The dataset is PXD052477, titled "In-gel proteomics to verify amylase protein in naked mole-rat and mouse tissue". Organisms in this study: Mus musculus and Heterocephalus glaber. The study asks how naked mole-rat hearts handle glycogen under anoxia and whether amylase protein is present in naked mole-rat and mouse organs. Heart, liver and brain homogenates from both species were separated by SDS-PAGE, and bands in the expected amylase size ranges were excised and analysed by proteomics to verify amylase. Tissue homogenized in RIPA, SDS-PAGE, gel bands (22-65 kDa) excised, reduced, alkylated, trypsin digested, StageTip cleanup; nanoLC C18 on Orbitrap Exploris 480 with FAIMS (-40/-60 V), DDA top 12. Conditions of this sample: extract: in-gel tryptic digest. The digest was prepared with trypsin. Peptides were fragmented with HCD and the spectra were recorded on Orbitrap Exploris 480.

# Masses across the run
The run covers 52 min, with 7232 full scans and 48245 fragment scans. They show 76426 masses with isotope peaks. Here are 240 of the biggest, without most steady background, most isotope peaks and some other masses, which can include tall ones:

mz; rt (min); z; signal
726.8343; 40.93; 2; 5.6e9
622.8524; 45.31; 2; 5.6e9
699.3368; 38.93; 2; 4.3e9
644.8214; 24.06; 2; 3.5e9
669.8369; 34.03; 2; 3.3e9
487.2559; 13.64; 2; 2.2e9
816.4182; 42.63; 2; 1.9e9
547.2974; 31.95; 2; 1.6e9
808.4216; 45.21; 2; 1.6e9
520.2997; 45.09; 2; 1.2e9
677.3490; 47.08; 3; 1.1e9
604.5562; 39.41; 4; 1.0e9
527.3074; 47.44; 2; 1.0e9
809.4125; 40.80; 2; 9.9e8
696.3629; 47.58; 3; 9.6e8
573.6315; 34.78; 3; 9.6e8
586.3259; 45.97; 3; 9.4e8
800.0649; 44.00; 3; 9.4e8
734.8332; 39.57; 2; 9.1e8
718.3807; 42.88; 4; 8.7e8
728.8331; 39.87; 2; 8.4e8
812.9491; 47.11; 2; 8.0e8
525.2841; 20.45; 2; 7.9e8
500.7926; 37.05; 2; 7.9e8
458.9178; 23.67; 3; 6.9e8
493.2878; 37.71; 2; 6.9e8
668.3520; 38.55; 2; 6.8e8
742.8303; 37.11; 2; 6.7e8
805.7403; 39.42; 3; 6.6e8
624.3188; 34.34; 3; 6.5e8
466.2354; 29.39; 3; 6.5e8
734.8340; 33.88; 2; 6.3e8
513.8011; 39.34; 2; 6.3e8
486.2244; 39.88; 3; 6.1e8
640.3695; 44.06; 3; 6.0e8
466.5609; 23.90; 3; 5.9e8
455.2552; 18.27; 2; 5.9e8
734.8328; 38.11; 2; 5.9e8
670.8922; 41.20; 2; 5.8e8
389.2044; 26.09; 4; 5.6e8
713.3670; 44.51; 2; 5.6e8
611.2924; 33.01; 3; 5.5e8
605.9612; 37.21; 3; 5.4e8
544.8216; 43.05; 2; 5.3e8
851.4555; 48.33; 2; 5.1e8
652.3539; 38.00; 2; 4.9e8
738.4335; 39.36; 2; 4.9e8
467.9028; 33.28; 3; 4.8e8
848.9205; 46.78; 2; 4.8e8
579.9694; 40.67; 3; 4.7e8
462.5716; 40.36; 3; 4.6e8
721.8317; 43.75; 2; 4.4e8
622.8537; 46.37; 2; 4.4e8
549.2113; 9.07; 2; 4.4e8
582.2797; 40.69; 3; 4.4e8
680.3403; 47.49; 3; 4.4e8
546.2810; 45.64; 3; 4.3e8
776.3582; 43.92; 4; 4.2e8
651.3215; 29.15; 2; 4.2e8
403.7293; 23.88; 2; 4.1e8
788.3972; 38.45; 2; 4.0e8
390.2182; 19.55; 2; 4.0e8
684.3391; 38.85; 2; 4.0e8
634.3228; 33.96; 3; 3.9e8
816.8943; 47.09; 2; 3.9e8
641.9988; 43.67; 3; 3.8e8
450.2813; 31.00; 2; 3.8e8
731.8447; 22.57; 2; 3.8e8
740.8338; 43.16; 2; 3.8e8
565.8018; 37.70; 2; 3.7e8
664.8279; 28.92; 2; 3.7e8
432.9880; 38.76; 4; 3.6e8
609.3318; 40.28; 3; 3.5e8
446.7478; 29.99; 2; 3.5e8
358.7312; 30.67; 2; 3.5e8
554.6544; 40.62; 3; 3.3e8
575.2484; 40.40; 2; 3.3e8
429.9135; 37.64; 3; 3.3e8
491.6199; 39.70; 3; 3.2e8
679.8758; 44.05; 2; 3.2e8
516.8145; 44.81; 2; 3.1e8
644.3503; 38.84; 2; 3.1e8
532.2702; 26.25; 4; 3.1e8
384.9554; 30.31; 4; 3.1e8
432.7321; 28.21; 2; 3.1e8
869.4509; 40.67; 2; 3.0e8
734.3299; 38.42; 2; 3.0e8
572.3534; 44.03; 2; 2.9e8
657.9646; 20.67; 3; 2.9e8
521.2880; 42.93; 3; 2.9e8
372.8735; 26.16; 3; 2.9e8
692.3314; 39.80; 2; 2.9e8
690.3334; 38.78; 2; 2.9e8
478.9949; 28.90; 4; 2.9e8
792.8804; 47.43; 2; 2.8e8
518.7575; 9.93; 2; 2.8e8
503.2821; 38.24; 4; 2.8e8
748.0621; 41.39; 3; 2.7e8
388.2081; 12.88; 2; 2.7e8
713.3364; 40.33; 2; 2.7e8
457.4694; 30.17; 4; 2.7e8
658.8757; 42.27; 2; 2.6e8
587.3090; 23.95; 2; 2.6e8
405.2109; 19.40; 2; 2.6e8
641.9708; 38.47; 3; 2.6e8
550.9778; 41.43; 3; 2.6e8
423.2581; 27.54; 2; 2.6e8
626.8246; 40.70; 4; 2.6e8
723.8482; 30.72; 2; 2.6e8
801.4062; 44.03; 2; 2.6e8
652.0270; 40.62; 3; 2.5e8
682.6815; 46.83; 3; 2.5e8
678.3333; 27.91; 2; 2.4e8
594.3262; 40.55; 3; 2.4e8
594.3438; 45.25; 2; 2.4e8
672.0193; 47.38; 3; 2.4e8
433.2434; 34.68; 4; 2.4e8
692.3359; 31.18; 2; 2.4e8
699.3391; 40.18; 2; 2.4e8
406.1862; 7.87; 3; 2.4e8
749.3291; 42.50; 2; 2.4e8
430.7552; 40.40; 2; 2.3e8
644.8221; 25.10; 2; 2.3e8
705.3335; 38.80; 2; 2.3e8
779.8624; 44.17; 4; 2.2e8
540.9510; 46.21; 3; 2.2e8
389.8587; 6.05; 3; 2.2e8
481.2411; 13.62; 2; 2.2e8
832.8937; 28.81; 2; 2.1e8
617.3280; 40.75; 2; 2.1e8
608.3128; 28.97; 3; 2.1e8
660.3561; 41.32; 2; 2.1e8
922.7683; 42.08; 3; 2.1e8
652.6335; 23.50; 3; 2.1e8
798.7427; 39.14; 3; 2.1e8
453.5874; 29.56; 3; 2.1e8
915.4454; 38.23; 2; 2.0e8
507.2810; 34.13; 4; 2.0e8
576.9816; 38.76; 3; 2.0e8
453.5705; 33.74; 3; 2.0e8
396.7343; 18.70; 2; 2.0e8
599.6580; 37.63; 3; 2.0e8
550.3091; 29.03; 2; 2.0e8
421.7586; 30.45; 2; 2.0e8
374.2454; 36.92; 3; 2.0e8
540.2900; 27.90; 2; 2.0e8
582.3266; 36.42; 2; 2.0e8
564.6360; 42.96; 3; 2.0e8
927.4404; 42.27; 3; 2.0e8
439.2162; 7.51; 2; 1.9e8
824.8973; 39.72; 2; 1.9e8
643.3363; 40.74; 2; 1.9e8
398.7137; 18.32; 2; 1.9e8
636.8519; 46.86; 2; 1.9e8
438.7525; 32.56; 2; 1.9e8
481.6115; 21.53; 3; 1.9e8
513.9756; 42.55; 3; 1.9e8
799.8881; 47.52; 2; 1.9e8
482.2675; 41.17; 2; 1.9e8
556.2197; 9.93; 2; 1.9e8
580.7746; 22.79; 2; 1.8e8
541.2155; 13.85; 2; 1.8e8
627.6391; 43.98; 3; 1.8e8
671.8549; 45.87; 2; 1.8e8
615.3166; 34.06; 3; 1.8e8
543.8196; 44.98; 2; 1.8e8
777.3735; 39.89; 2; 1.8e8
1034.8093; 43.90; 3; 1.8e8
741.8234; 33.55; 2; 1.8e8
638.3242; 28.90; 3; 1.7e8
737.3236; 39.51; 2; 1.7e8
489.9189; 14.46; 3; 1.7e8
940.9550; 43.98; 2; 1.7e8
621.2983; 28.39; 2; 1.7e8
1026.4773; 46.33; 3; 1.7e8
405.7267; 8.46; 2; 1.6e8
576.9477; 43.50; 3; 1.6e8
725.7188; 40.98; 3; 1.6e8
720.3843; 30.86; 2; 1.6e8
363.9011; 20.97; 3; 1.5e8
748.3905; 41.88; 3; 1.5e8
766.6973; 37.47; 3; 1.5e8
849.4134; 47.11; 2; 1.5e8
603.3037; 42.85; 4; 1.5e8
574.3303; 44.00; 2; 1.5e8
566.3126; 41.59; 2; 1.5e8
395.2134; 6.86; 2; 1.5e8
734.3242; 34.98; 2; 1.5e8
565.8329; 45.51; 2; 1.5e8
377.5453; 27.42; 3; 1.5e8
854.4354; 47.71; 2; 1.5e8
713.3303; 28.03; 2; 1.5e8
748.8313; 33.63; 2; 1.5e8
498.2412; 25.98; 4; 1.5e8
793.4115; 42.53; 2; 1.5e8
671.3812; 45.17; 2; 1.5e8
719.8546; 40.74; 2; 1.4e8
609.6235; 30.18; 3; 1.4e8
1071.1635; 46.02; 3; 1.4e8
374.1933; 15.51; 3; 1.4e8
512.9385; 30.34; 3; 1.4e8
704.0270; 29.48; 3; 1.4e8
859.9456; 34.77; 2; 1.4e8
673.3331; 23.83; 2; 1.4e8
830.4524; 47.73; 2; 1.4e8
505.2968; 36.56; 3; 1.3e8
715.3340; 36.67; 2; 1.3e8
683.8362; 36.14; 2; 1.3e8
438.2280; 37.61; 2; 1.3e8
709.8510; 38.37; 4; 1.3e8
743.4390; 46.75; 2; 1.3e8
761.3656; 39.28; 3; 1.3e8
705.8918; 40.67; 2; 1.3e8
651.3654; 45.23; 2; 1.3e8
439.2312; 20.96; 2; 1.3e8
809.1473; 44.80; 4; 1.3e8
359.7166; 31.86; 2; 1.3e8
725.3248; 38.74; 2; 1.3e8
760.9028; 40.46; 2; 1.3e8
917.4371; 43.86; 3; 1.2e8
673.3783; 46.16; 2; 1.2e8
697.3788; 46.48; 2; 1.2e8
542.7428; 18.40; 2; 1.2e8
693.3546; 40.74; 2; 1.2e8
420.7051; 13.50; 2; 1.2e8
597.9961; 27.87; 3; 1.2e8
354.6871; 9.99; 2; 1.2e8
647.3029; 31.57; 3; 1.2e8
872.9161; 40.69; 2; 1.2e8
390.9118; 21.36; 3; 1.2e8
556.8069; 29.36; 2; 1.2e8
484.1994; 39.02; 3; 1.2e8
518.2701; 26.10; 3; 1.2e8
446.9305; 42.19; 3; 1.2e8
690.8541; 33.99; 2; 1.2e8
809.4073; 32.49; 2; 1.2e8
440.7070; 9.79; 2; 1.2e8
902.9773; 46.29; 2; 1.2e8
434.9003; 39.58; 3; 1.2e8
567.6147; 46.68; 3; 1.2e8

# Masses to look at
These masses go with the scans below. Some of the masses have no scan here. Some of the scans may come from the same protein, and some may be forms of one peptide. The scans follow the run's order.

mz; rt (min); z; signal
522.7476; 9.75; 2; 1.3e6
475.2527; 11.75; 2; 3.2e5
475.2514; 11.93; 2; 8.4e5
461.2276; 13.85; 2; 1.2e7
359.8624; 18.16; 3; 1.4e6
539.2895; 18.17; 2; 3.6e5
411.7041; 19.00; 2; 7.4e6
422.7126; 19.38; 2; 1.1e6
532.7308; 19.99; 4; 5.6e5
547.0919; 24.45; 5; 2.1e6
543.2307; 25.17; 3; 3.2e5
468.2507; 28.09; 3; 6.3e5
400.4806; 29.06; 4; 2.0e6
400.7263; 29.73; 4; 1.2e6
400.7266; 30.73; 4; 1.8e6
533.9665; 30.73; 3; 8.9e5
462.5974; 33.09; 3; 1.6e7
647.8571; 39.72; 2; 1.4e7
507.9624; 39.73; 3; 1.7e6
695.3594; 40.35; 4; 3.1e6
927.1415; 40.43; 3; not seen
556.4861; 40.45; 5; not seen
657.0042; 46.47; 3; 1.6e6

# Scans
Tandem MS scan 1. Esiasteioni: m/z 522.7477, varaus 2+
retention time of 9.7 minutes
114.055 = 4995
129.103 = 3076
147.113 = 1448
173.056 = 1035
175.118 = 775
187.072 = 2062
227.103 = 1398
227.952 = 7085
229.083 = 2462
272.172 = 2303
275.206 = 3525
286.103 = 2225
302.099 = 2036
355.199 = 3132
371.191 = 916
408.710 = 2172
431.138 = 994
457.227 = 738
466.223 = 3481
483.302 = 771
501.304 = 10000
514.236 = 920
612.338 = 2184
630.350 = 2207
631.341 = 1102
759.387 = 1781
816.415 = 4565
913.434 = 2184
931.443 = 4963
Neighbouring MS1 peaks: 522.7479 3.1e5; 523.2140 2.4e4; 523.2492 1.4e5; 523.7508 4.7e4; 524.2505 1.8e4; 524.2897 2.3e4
Hits:
* [+42.0106]-ADGEEPEKK 99%
Protein: NEDD8-activating enzyme E1 catalytic subunit (Uba3, Q8C878, Mus musculus)
Peak identities:
mz,ion
147.113,y1
275.206,y2
501.304,y4
630.350,y5
759.387,y6
816.415,y7
408.710,y7 2+
931.443,y8
466.223,y8 2+
114.055,b1
229.083,b2
286.103,b3
129.103,y1-H2O
612.338,y5-H2O
371.191,y6-H2O 2+
913.434,y8-H2O
514.236,precursor-NH3 2+
173.056,int. DG
187.072,int. GE
227.103,int. EP
302.099,int. DGE
355.199,int. PEK

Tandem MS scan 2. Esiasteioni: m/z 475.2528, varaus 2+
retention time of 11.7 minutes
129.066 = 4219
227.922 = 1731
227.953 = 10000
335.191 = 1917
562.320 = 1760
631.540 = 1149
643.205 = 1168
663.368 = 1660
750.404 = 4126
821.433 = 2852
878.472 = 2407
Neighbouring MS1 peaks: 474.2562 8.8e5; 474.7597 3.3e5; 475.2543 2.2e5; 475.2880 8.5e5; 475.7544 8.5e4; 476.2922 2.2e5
Hits:
* AGASTNISTK 99%
Protein: Nuclear pore complex protein Nup98-Nup96 (Nup98, A0AAX6PYH5, Heterocephalus glaber)
Peak identities:
mz,ion
335.191,y3
562.320,y5
663.368,y6
750.404,y7
821.433,y8
878.472,y9
129.066,b2

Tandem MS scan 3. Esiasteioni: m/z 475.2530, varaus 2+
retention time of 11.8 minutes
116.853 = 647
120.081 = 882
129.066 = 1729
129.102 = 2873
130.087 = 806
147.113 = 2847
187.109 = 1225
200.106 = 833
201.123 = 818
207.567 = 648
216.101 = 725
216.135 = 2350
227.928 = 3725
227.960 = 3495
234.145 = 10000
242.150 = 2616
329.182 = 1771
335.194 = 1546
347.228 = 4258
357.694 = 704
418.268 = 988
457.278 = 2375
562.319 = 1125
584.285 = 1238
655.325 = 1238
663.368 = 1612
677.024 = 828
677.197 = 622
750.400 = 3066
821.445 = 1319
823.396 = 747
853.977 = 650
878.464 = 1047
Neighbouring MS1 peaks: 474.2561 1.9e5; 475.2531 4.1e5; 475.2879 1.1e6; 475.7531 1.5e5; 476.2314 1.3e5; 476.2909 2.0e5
Same precursor as scan 2 and at about the same time. Recurring here: that scan's b2, y3, y5, y6, y7, y8 and y9.
Hits:
* AGASTNISTK 99%
Protein: Nuclear pore complex protein Nup98-Nup96 (Nup98, A0AAX6PYH5, Heterocephalus glaber)
Peak identities:
mz,ion
147.113,y1
335.194,y3
562.319,y5
663.368,y6
750.400,y7
821.445,y8
878.464,y9
129.066,b2
200.106,b3
129.102,y1-H2O
130.087,y1-NH3
216.101,int. GAS
329.182,int. TNI

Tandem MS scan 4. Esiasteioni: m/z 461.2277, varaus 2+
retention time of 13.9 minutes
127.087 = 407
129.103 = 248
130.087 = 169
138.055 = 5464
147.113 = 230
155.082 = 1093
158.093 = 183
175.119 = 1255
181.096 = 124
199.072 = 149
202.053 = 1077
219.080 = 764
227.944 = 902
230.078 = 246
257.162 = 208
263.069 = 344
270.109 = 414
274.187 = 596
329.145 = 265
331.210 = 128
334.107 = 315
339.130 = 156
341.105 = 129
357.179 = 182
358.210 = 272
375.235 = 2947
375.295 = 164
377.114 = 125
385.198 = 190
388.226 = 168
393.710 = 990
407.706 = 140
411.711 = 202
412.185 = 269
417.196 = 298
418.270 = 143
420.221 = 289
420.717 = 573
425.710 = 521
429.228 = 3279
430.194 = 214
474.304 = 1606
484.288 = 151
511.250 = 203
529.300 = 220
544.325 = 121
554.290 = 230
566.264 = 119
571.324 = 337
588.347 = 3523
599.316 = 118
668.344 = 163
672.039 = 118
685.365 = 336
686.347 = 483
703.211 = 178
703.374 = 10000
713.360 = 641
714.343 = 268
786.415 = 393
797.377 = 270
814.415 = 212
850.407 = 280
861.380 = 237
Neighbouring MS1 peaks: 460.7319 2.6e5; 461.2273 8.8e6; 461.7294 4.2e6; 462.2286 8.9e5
Hits:
* AM[+15.9949]DNVTVR 99%
Protein: Opioid binding protein/cell adhesion molecule-like (Opcml, G5E8G3, Mus musculus)
Peak identities:
mz,ion
175.119,y1
274.187,y2
375.235,y3
474.304,y4
588.347,y5
703.374,y6
850.407,y7
425.710,y7 2+
219.080,b2
334.107,b3
158.093,y1-NH3
257.162,y2-NH3
358.210,y3-NH3
571.324,y5-NH3
685.365,y6-H2O
686.347,y6-NH3
786.415,y7-CH4SO
393.710,y7-CH4SO 2+
417.196,y7-NH3 2+
155.082,b2-CH4SO
270.109,b3-CH4SO
429.228,precursor-CH4SO 2+
230.078,int. DN
263.069,int. M[+15.9949]D
329.145,int. DNV
377.114,int. M[+15.9949]DN
430.194,int. DNVT

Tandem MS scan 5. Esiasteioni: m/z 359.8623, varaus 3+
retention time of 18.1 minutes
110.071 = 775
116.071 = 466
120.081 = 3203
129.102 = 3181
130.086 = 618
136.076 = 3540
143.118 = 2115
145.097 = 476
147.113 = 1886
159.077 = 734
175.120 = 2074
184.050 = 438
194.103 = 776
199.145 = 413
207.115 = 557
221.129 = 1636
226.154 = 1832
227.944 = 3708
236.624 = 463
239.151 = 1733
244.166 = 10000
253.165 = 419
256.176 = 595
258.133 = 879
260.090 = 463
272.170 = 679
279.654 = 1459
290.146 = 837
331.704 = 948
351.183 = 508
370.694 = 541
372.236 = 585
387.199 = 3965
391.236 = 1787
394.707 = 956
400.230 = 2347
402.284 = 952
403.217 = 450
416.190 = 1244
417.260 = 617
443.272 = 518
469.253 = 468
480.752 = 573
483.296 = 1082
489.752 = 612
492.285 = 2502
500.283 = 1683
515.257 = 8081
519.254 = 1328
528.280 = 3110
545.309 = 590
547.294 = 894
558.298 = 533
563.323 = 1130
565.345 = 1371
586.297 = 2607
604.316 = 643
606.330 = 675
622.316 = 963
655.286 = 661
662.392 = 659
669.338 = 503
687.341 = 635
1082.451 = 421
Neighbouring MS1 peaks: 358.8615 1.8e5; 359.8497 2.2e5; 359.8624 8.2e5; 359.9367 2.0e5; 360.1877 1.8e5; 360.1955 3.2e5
Hits:
* VRSGDATFPK 99%
Protein: Opioid binding protein/cell adhesion molecule-like (Opcml, G5E8G3, Mus musculus)
Peak identities:
mz,ion
147.113,y1
244.166,y2
391.236,y3
492.285,y4
563.323,y5
489.752,y9 2+
256.176,b2
400.230,b4
515.257,b5
258.133,b5 2+
586.297,b6
687.341,b7
129.102,y1-H2O
130.086,y1-NH3
226.154,y2-H2O
545.309,y5-H2O
480.752,y9-H2O 2+
239.151,b2-NH3
120.081,b2-NH3 2+
669.338,b7-H2O
372.236,a4
558.298,a6
260.090,int. SGD
416.190,int. RSGD

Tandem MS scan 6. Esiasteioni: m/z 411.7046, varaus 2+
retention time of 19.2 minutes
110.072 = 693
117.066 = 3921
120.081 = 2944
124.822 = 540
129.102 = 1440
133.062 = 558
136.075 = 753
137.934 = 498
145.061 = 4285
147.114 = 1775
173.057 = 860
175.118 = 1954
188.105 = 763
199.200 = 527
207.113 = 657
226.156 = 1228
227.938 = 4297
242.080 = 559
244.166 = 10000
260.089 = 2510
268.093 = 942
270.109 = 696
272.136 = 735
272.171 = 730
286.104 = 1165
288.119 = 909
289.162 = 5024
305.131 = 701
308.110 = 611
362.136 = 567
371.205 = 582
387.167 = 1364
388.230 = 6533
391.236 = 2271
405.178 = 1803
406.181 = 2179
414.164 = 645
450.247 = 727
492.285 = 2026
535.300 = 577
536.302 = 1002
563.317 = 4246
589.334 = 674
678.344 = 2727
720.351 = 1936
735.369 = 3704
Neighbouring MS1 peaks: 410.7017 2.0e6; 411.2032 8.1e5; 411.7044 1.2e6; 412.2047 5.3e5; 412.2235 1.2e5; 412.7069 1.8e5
Against scan 5, this peptide measures about 255.17 Da lighter. Recurring here: scan 5's y1, y2, y3, y4 and y5. Moved by the same mass: that scan's b4 to 145.061 (b2 here), b5 to 260.089 (b3 here).
Hits:
* SGDATFPK 99%
Protein: Opioid binding protein/cell adhesion molecule-like (Opcml, G5E8G3, Mus musculus)
Peak identities:
mz,ion
147.114,y1
244.166,y2
391.236,y3
492.285,y4
563.317,y5
678.344,y6
735.369,y7
145.061,b2
260.089,b3
129.102,y1-H2O
226.156,y2-H2O
242.080,b3-H2O
414.164,b5-H2O
117.066,a2
173.057,int. GD
270.109,int. DAT-H2O
288.119,int. DAT
120.081,imm F

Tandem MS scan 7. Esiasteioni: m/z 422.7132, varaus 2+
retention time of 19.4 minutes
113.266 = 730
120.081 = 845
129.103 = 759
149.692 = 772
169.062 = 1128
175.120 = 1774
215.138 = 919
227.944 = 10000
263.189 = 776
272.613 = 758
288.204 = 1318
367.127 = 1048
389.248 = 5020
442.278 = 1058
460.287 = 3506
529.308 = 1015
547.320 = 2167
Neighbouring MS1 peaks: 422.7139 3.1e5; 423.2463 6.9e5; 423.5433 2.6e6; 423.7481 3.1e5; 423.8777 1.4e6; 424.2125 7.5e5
Hits:
* [-17.0265]-QGESATLR 99%
Protein: Opioid binding protein/cell adhesion molecule-like (Opcml, G5E8G3, Mus musculus)
Peak identities:
mz,ion
175.120,y1
288.204,y2
389.248,y3
460.287,y4
547.320,y5
169.062,b2
442.278,y4-H2O
529.308,y5-H2O
367.127,b4-H2O
215.138,int. TL

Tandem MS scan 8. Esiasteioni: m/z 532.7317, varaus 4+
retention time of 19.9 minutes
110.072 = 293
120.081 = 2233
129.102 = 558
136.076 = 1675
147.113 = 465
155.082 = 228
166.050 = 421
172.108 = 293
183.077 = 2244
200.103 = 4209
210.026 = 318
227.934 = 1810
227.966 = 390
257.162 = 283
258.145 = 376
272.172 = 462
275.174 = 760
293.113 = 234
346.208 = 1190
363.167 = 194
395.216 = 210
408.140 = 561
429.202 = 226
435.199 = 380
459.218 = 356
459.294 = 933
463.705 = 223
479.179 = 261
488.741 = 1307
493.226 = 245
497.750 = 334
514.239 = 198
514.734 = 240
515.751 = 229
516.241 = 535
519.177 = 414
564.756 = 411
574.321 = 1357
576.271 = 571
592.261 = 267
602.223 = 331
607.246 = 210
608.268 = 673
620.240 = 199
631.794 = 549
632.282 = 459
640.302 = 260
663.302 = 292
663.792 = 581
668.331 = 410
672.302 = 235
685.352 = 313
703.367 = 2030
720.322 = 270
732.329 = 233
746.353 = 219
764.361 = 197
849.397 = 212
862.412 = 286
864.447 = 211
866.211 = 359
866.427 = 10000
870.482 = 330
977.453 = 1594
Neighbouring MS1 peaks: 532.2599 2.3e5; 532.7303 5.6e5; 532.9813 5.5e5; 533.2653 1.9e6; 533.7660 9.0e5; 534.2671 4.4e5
Hits:
* YGDGGSTFQSTTGHC[+71.0371]VHM[+15.9949]R 40%
Protein: Heterogeneous nuclear ribonucleoprotein H (Hnrnph1, O35737, Mus musculus), if the peptide is right
Peak identities:
mz,ion
459.218,y3
732.329,y5
435.199,y6 2+
463.705,y7 2+
514.239,y8 2+
564.756,y9 2+
608.268,y10 2+
672.302,y11 2+
395.216,y3-CH4SO
668.331,y5-CH4SO
862.412,y7-CH4SO
576.271,y10-CH4SO 2+
640.302,y11-CH4SO 2+
663.302,y11-H2O 2+
663.792,y11-NH3 2+
519.177,b6-H2O
620.240,b7-H2O
110.072,imm H
120.081,imm F
136.076,imm Y

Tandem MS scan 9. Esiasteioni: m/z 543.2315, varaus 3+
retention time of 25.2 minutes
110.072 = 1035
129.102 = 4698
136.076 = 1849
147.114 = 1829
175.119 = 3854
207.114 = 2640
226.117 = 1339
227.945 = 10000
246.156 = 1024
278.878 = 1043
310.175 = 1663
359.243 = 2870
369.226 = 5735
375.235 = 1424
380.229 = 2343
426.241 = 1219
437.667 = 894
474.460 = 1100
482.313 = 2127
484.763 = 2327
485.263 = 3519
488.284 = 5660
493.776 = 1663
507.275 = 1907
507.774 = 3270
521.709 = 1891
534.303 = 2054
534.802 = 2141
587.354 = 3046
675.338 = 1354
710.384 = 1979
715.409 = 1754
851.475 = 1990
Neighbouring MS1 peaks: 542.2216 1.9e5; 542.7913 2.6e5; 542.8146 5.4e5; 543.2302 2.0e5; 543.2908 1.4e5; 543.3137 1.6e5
Hits: unassigned

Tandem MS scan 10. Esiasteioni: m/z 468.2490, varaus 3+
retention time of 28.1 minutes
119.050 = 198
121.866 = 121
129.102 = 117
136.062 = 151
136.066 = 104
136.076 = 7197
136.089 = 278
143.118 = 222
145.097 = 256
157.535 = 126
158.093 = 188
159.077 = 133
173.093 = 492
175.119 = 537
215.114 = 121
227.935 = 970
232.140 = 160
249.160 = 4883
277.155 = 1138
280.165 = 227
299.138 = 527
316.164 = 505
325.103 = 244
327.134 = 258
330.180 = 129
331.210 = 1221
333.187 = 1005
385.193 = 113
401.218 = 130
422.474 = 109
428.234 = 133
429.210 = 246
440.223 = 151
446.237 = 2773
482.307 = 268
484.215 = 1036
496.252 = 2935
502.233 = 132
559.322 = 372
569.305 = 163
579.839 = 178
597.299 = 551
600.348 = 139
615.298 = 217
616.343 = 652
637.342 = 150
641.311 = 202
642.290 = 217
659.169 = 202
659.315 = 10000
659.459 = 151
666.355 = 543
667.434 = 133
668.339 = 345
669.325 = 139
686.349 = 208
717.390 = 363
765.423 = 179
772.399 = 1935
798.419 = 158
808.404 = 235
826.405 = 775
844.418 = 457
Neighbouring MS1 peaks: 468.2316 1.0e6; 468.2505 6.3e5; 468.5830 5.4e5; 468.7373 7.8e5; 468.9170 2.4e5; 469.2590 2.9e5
Hits:
* EDTRLATGLDGVR 99%
Protein: Opioid binding protein/cell adhesion molecule-like (Opcml, G5E8G3, Mus musculus)
Peak identities:
mz,ion
175.119,y1
331.210,y3
446.237,y4
559.322,y5
280.165,y5 2+
616.343,y6
717.390,y7
579.839,y11 2+
637.342,y12 2+
502.233,b4
686.349,b6
844.418,b8
158.093,y1-NH3
429.210,y4-NH3
484.215,b4-H2O
597.299,b5-H2O
668.339,b6-H2O
669.325,b6-NH3
385.193,b7-H2O 2+
826.405,b8-H2O

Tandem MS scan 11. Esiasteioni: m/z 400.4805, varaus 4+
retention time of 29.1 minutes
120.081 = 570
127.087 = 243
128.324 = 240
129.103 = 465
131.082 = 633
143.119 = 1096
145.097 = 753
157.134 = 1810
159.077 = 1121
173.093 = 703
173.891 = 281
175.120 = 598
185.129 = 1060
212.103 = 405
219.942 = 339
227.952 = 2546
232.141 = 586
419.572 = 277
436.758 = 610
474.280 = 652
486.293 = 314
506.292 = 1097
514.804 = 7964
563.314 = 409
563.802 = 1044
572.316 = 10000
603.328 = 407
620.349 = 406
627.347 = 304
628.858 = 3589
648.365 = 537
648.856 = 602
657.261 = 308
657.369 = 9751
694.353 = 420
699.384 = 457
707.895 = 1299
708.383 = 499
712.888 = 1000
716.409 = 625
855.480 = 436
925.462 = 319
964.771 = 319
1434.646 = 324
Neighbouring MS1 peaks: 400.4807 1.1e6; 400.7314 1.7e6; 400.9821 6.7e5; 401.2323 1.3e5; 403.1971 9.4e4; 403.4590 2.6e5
Hits:
* LATGLDGVRIENKGR 99%
Protein: Opioid binding protein/cell adhesion molecule-like (Opcml, G5E8G3, Mus musculus)
Peak identities:
mz,ion
175.120,y1
232.141,y2
474.280,y4
603.328,y5
716.409,y6
436.758,y7 2+
486.293,y8 2+
514.804,y9 2+
572.316,y10 2+
628.858,y11 2+
419.572,y11 3+
657.369,y12 2+
707.895,y13 2+
185.129,b2
563.314,b11 2+
699.384,y6-NH3
855.480,y7-NH3
506.292,y9-NH3 2+
563.802,y10-NH3 2+
648.365,y12-H2O 2+
648.856,y12-NH3 2+
157.134,a2
131.082,int. TG-CO
145.097,int. AT-CO
159.077,int. TG
173.093,int. AT

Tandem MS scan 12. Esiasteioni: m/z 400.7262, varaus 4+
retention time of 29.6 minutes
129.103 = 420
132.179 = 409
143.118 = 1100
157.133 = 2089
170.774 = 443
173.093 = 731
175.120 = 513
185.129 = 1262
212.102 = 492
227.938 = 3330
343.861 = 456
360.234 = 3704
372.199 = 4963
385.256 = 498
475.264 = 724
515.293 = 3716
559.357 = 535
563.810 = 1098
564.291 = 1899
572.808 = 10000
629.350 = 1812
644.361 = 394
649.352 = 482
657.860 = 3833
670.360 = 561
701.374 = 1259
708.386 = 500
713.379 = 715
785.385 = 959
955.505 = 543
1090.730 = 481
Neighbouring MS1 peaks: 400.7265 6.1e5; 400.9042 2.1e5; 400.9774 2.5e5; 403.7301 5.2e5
Against scan 11, this peptide measures about 0.98 Da heavier. The peaks in common include scan 11's b2 and y1. Moved by the same mass, divided by the ion's charge: scan 11's y4 to 475.264, y9 2+ to 515.293, y10 2+ to 572.808, y11 2+ to 629.350, y12 2+ to 657.860.
Hits:
* LATGLDGVRIEN[+0.9840]KGR 98%
Protein: Opioid binding protein/cell adhesion molecule-like (Opcml, G5E8G3, Mus musculus)
Peak identities:
mz,ion
175.120,y1
360.234,y3
475.264,y4
515.293,y9 2+
343.861,y9 3+
572.808,y10 2+
629.350,y11 2+
657.860,y12 2+
708.386,y13 2+
185.129,b2
713.379,b14 2+
563.810,y10-H2O 2+
564.291,y10-NH3 2+
649.352,y12-NH3 2+
157.133,a2
173.093,int. AT

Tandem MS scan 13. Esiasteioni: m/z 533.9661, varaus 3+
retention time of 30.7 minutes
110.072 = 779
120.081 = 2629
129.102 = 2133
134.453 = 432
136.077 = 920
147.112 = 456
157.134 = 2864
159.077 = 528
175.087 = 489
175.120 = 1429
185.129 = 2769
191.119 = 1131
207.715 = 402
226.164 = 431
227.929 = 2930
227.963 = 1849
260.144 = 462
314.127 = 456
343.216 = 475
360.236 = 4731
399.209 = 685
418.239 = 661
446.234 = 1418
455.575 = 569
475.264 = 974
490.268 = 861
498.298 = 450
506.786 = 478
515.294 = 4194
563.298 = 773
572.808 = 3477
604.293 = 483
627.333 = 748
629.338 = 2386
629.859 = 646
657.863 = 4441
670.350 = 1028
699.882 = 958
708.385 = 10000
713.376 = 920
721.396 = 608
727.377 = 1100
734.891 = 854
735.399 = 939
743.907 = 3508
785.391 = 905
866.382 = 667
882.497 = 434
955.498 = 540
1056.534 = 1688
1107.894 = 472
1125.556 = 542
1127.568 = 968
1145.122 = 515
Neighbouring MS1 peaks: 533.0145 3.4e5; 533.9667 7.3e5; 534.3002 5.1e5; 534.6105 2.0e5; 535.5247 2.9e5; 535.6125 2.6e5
Same neutral mass as scan 12, in a different charge state. The peaks in common include scan 12's y1, y3, y4, y9 2+, y10 2+, y11 2+, y12 2+ and y13 2+.
Hits:
* LATGLDGVRIEN[+0.9840]KGR 99%
Protein: Opioid binding protein/cell adhesion molecule-like (Opcml, G5E8G3, Mus musculus)
Peak identities:
mz,ion
175.120,y1
360.236,y3
475.264,y4
515.294,y9 2+
572.808,y10 2+
629.338,y11 2+
657.863,y12 2+
708.385,y13 2+
743.907,y14 2+
185.129,b2
713.376,b14 2+
343.216,y3-NH3
506.786,y9-NH3 2+
1127.568,y10-NH3
699.882,y13-NH3 2+
734.891,y14-H2O 2+
735.399,y14-NH3 2+
157.134,a2
159.077,int. TG

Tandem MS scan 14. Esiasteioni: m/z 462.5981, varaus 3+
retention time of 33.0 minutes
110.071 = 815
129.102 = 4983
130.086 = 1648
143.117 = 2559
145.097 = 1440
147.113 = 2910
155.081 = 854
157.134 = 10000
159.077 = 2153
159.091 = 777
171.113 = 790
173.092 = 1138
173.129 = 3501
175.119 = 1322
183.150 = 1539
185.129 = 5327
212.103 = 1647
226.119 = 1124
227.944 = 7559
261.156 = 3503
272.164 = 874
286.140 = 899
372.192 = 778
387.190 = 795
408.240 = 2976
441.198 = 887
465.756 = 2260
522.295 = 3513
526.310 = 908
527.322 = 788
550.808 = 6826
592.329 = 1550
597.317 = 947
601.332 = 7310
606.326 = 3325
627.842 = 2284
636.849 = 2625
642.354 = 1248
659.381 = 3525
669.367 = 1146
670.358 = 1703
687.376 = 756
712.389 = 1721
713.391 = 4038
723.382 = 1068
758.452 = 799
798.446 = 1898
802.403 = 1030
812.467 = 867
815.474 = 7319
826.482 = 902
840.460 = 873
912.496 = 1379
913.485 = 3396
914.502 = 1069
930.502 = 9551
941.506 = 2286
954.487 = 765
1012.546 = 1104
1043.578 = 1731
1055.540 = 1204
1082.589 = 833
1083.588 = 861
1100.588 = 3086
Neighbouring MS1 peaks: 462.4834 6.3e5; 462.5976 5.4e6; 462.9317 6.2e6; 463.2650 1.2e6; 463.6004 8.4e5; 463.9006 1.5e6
Against scan 11, the neutral mass is about 213.12 Da lighter. The peaks in common include that scan's b2. Shifted by that mass, divided by the ion's charge: that scan's y4 to 261.156 (y2 here), y9 2+ to 408.240 (y7 2+ here), y10 2+ to 465.756 (y8 2+ here), y11 2+ to 522.295 (y9 2+ here), y12 2+ to 550.808 (y10 2+ here).
Hits:
* LATGLDGVRIENK 99%
Protein: Opioid binding protein/cell adhesion molecule-like (Opcml, G5E8G3, Mus musculus)
Peak identities:
mz,ion
147.113,y1
261.156,y2
659.381,y5
758.452,y6
815.474,y7
408.240,y7 2+
930.502,y8
465.756,y8 2+
1043.578,y9
522.295,y9 2+
550.808,y10 2+
601.332,y11 2+
636.849,y12 2+
185.129,b2
129.102,y1-H2O
130.086,y1-NH3
372.192,y3-H2O
642.354,y5-NH3
798.446,y7-NH3
912.496,y8-H2O
1082.589,y10-H2O
1083.588,y10-NH3
592.329,y11-H2O 2+
627.842,y12-H2O 2+
157.134,a2
143.117,int. GL-CO
145.097,int. AT-CO
155.081,int. AT-H2O
159.077,int. TG
171.113,int. GL
173.092,int. AT
286.140,int. GLD
387.190,int. TGLD

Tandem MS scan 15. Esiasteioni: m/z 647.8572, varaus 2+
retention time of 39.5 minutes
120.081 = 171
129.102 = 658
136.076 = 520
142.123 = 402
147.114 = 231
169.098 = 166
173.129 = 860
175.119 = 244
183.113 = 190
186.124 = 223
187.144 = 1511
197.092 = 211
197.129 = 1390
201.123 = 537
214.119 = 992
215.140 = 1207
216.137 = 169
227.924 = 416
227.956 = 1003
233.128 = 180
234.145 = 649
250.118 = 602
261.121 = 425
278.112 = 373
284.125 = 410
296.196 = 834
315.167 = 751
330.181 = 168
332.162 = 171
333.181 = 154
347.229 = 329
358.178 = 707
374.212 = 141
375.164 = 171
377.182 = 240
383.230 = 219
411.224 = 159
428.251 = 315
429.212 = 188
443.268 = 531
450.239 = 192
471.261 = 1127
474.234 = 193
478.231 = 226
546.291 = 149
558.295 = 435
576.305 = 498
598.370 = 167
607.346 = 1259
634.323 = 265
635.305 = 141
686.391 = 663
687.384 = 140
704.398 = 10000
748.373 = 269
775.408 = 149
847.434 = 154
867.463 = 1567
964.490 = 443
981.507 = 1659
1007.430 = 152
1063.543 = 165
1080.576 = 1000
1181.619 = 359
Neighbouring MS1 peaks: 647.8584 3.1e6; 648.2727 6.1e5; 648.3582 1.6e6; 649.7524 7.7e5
Hits:
* ITVNYPPYISK 99%
Protein: Opioid binding protein/cell adhesion molecule-like (Opcml, G5E8G3, Mus musculus)
Peak identities:
mz,ion
147.114,y1
234.145,y2
347.229,y3
607.346,y5
704.398,y6
867.463,y7
981.507,y8
1080.576,y9
1181.619,y10
215.140,b2
428.251,b4
129.102,y1-H2O
216.137,y2-H2O
686.391,y6-H2O
1063.543,y9-NH3
197.129,b2-H2O
296.196,b3-H2O
411.224,b4-NH3
187.144,a2
173.129,int. TV-CO
183.113,int. TV-H2O
186.124,int. VN-CO
201.123,int. TV
214.119,int. VN
233.128,int. YP-CO
250.118,int. NY-CO
261.121,int. YP
278.112,int. NY
315.167,int. TVN
358.178,int. YPP
375.164,int. NYP
377.182,int. VNY
471.261,int. PPYI
474.234,int. VNYP
478.231,int. TVNY
558.295,int. PPYIS
136.076,imm Y

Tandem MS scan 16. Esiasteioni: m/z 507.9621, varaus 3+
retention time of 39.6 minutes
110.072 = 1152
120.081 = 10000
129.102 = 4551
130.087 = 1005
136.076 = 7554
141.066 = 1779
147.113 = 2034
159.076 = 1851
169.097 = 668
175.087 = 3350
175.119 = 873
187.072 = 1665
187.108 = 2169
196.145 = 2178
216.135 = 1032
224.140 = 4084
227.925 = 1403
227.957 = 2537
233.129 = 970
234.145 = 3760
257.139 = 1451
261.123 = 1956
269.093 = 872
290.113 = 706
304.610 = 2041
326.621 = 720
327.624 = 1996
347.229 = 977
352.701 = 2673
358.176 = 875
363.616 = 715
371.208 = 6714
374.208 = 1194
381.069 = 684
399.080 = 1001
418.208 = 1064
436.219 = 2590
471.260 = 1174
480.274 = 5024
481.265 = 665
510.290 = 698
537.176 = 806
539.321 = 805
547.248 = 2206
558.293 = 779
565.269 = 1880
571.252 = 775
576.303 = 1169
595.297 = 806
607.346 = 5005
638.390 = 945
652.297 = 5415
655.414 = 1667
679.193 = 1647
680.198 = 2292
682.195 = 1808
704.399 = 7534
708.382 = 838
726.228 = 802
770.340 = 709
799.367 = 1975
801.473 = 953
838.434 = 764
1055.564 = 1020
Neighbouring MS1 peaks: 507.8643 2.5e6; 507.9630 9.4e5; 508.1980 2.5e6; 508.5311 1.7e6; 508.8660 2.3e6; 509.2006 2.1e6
Compared with scan 15, this peptide measures about 227.16 Da heavier. Shared peaks include scan 15's y1, y2, y3, y5 and y6. Shifted by that mass: scan 15's b4 to 655.414 (b6 here).
Hits:
* VKITVNYPPYISK 99%
Protein: Opioid binding protein/cell adhesion molecule-like (Opcml, G5E8G3, Mus musculus)
Peak identities:
mz,ion
147.113,y1
234.145,y2
347.229,y3
510.290,y4
607.346,y5
704.399,y6
352.701,y6 2+
655.414,b6
129.102,y1-H2O
130.087,y1-NH3
216.135,y2-H2O
638.390,b6-NH3
358.176,int. YPP
374.208,int. PYI
471.260,int. PPYI
558.293,int. PPYIS
136.076,imm Y

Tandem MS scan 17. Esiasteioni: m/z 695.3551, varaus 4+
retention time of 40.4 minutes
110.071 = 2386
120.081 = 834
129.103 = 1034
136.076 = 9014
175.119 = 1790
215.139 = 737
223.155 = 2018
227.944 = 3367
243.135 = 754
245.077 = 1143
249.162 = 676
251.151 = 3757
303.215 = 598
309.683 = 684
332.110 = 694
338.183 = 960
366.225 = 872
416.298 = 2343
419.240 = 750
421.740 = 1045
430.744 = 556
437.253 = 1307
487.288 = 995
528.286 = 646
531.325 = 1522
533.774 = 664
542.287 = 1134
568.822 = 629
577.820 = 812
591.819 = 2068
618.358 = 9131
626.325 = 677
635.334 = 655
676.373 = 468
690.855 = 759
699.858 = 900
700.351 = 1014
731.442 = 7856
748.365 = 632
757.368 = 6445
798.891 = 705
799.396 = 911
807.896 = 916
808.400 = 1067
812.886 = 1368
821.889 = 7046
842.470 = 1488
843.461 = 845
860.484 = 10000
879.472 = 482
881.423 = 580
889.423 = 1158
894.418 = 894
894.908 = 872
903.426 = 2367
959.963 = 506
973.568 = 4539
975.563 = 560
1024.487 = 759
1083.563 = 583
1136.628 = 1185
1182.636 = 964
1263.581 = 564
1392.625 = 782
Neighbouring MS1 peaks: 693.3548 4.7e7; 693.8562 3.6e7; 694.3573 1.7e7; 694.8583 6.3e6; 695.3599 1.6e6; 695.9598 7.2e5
Hits:
* HLSVKEGQGFVSEDEYLEISDIKR 99%
Protein: Opioid binding protein/cell adhesion molecule-like (Opcml, G5E8G3, Mus musculus)
Peak identities:
mz,ion
175.119,y1
303.215,y2
416.298,y3
531.325,y4
618.358,y5
309.683,y5 2+
731.442,y6
366.225,y6 2+
860.484,y7
430.744,y7 2+
973.568,y8
487.288,y8 2+
1136.628,y9
568.822,y9 2+
690.855,y11 2+
798.891,y13 2+
251.151,b2
338.183,b3
437.253,b4
879.472,b8
1083.563,b10
542.287,b10 2+
1182.636,b11
591.819,b11 2+
635.334,b12 2+
699.858,b13 2+
757.368,b14 2+
821.889,b15 2+
903.426,b16 2+
959.963,b17 2+
1024.487,b18 2+
842.470,y7-H2O
843.461,y7-NH3
421.740,y7-H2O 2+
419.240,b4-H2O
676.373,b6-H2O
533.774,b10-NH3 2+
626.325,b12-H2O 2+
748.365,b14-H2O 2+
812.886,b15-H2O 2+
894.418,b16-H2O 2+
894.908,b16-NH3 2+
223.155,a2
215.139,int. LE-CO
243.135,int. LE
245.077,int. ED
332.110,int. SED
110.071,imm H
120.081,imm F
136.076,imm Y
799.396,y13 2+ isotope

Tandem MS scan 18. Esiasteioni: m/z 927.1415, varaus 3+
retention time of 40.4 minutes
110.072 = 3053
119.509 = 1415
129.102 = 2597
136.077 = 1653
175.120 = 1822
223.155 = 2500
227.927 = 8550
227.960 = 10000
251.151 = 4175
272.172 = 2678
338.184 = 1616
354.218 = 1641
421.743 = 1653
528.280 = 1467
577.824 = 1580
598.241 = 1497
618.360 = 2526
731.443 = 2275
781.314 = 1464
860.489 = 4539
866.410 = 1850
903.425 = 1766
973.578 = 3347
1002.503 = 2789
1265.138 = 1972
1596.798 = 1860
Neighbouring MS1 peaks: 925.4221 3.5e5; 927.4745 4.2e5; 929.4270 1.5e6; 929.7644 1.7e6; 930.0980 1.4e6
Hits:
* HLSVKEGQGFVSEDEYLEISDIKR with an M+1 precursor 90%
Protein: Opioid binding protein/cell adhesion molecule-like (Opcml, G5E8G3, Mus musculus)
Peak identities:
mz,ion
175.120,y1
618.360,y5
731.443,y6
860.489,y7
973.578,y8
251.151,b2
338.184,b3
903.425,b16 2+
421.743,y7-H2O 2+
223.155,a2
110.072,imm H
136.077,imm Y

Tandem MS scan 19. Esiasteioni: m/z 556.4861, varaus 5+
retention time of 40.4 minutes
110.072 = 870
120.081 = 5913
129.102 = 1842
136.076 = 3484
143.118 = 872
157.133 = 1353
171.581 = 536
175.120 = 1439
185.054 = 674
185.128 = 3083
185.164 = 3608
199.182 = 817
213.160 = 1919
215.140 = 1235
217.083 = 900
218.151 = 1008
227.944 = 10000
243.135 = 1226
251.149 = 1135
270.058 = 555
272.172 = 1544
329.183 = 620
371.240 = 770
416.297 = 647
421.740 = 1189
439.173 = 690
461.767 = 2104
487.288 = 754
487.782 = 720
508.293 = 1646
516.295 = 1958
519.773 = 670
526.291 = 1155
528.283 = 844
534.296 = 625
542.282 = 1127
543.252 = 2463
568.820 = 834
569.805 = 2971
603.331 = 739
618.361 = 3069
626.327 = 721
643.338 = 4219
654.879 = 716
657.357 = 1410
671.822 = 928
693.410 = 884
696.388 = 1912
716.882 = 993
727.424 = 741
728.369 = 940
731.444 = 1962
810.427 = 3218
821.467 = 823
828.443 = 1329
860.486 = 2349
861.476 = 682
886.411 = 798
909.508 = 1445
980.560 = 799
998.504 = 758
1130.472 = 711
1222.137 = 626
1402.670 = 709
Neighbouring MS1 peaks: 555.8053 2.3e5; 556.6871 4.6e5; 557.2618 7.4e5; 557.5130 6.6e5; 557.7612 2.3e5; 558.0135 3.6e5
Same neutral mass as scan 17, in a different charge state and at about the same time. Recurring here: that scan's b10 2+, y1, y3, y5, y6, y7, y8 2+ and y9 2+.
Hits:
* HLSVKEGQGFVSEDEYLEISDIKR 90%
Protein: Opioid binding protein/cell adhesion molecule-like (Opcml, G5E8G3, Mus musculus)
Peak identities:
mz,ion
175.120,y1
416.297,y3
618.361,y5
731.444,y6
860.486,y7
487.288,y8 2+
568.820,y9 2+
251.149,b2
542.282,b10 2+
421.740,y7-H2O 2+
626.327,b12-H2O 2+
110.072,imm H
120.081,imm F
136.076,imm Y

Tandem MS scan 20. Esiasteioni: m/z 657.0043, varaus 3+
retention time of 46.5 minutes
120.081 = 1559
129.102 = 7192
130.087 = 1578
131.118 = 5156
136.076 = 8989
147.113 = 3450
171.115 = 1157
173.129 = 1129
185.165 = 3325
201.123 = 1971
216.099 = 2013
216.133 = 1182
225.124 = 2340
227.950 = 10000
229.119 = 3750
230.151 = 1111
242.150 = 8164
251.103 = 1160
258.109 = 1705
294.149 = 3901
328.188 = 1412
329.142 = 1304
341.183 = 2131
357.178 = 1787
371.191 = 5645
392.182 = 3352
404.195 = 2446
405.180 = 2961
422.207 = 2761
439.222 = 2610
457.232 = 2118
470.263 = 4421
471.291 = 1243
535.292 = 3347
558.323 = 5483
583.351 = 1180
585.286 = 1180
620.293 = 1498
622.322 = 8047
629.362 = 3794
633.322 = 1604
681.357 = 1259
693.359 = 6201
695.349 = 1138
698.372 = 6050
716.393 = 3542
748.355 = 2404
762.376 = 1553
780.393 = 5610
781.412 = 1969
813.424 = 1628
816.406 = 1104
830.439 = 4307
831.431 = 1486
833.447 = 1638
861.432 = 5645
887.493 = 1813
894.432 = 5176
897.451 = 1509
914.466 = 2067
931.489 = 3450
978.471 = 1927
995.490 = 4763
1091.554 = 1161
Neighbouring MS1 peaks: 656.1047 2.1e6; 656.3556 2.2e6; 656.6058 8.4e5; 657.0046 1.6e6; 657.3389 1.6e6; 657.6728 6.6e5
Hits:
* LQEVLDYLTNSASLQM[+15.9949]K 99%
Protein: NEDD8-activating enzyme E1 catalytic subunit (Uba3, Q8C878, Mus musculus)
Peak identities:
mz,ion
147.113,y1
294.149,y2
422.207,y3
535.292,y4
622.322,y5
693.359,y6
780.393,y7
894.432,y8
995.490,y9
242.150,b2
371.191,b3
470.263,b4
583.351,b5
698.372,b6
861.432,b7
129.102,y1-H2O
130.087,y1-NH3
230.151,y2-CH4SO
404.195,y3-H2O
405.180,y3-NH3
471.291,y4-CH4SO
558.323,y5-CH4SO
629.362,y6-CH4SO
716.393,y7-CH4SO
762.376,y7-H2O
830.439,y8-CH4SO
931.489,y9-CH4SO
978.471,y9-NH3
1091.554,y10-NH3
225.124,b2-NH3
681.357,b6-NH3
833.447,a7
173.129,int. SL-CO
201.123,int. SL
216.099,int. TN
229.119,int. EV
258.109,int. QE
328.188,int. VLD
357.178,int. QEV
392.182,int. LDY
457.232,int. EVLD
136.076,imm Y

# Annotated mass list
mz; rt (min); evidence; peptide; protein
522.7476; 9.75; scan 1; [+42.0106]-ADGEEPEKK; Uba3
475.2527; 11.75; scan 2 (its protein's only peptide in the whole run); AGASTNISTK; Nup98 (rests on one peptide)
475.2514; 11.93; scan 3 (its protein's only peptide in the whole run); AGASTNISTK; Nup98 (rests on one peptide)
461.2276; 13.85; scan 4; AM[+15.9949]DNVTVR; Opcml
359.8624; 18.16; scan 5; VRSGDATFPK; Opcml
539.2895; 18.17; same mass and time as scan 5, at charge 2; VRSGDATFPK; Opcml
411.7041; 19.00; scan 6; SGDATFPK; Opcml
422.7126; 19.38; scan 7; [-17.0265]-QGESATLR; Opcml
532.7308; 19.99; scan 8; YGDGGSTFQSTTGHC[+71.0371]VHM[+15.9949]R (only a guess); Hnrnph1, if the peptide is right
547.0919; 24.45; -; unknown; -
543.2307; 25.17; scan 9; unknown; -
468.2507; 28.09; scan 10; EDTRLATGLDGVR; Opcml
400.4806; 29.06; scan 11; LATGLDGVRIENKGR; Opcml
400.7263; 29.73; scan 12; LATGLDGVRIEN[+0.9840]KGR; Opcml
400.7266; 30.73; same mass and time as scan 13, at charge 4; LATGLDGVRIEN[+0.9840]KGR; Opcml
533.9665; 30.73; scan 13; LATGLDGVRIEN[+0.9840]KGR; Opcml
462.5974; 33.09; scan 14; LATGLDGVRIENK; Opcml
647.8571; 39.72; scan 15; ITVNYPPYISK; Opcml
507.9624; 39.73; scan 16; VKITVNYPPYISK; Opcml
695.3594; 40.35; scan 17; HLSVKEGQGFVSEDEYLEISDIKR; Opcml
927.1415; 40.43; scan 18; HLSVKEGQGFVSEDEYLEISDIKR with an M+1 precursor; Opcml
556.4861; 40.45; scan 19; HLSVKEGQGFVSEDEYLEISDIKR; Opcml
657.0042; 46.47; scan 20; LQEVLDYLTNSASLQM[+15.9949]K; Uba3

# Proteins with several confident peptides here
- Scans 1 and 20: 2 peptides of NEDD8-activating enzyme E1 catalytic subunit (Uba3, Q8C878, Mus musculus). These scans cover residues 2-10 and 382-398 of its 462 residues.
- Scans 4, 5, 6, 7, 10, 11, 12, 13, 14, 15, 16, 17, 18 and 19: 10 peptides of Opioid binding protein/cell adhesion molecule-like (Opcml, G5E8G3, Mus musculus). These scans cover residues 31-56, 171-194, 216-228 and 259-277 of its 345 residues.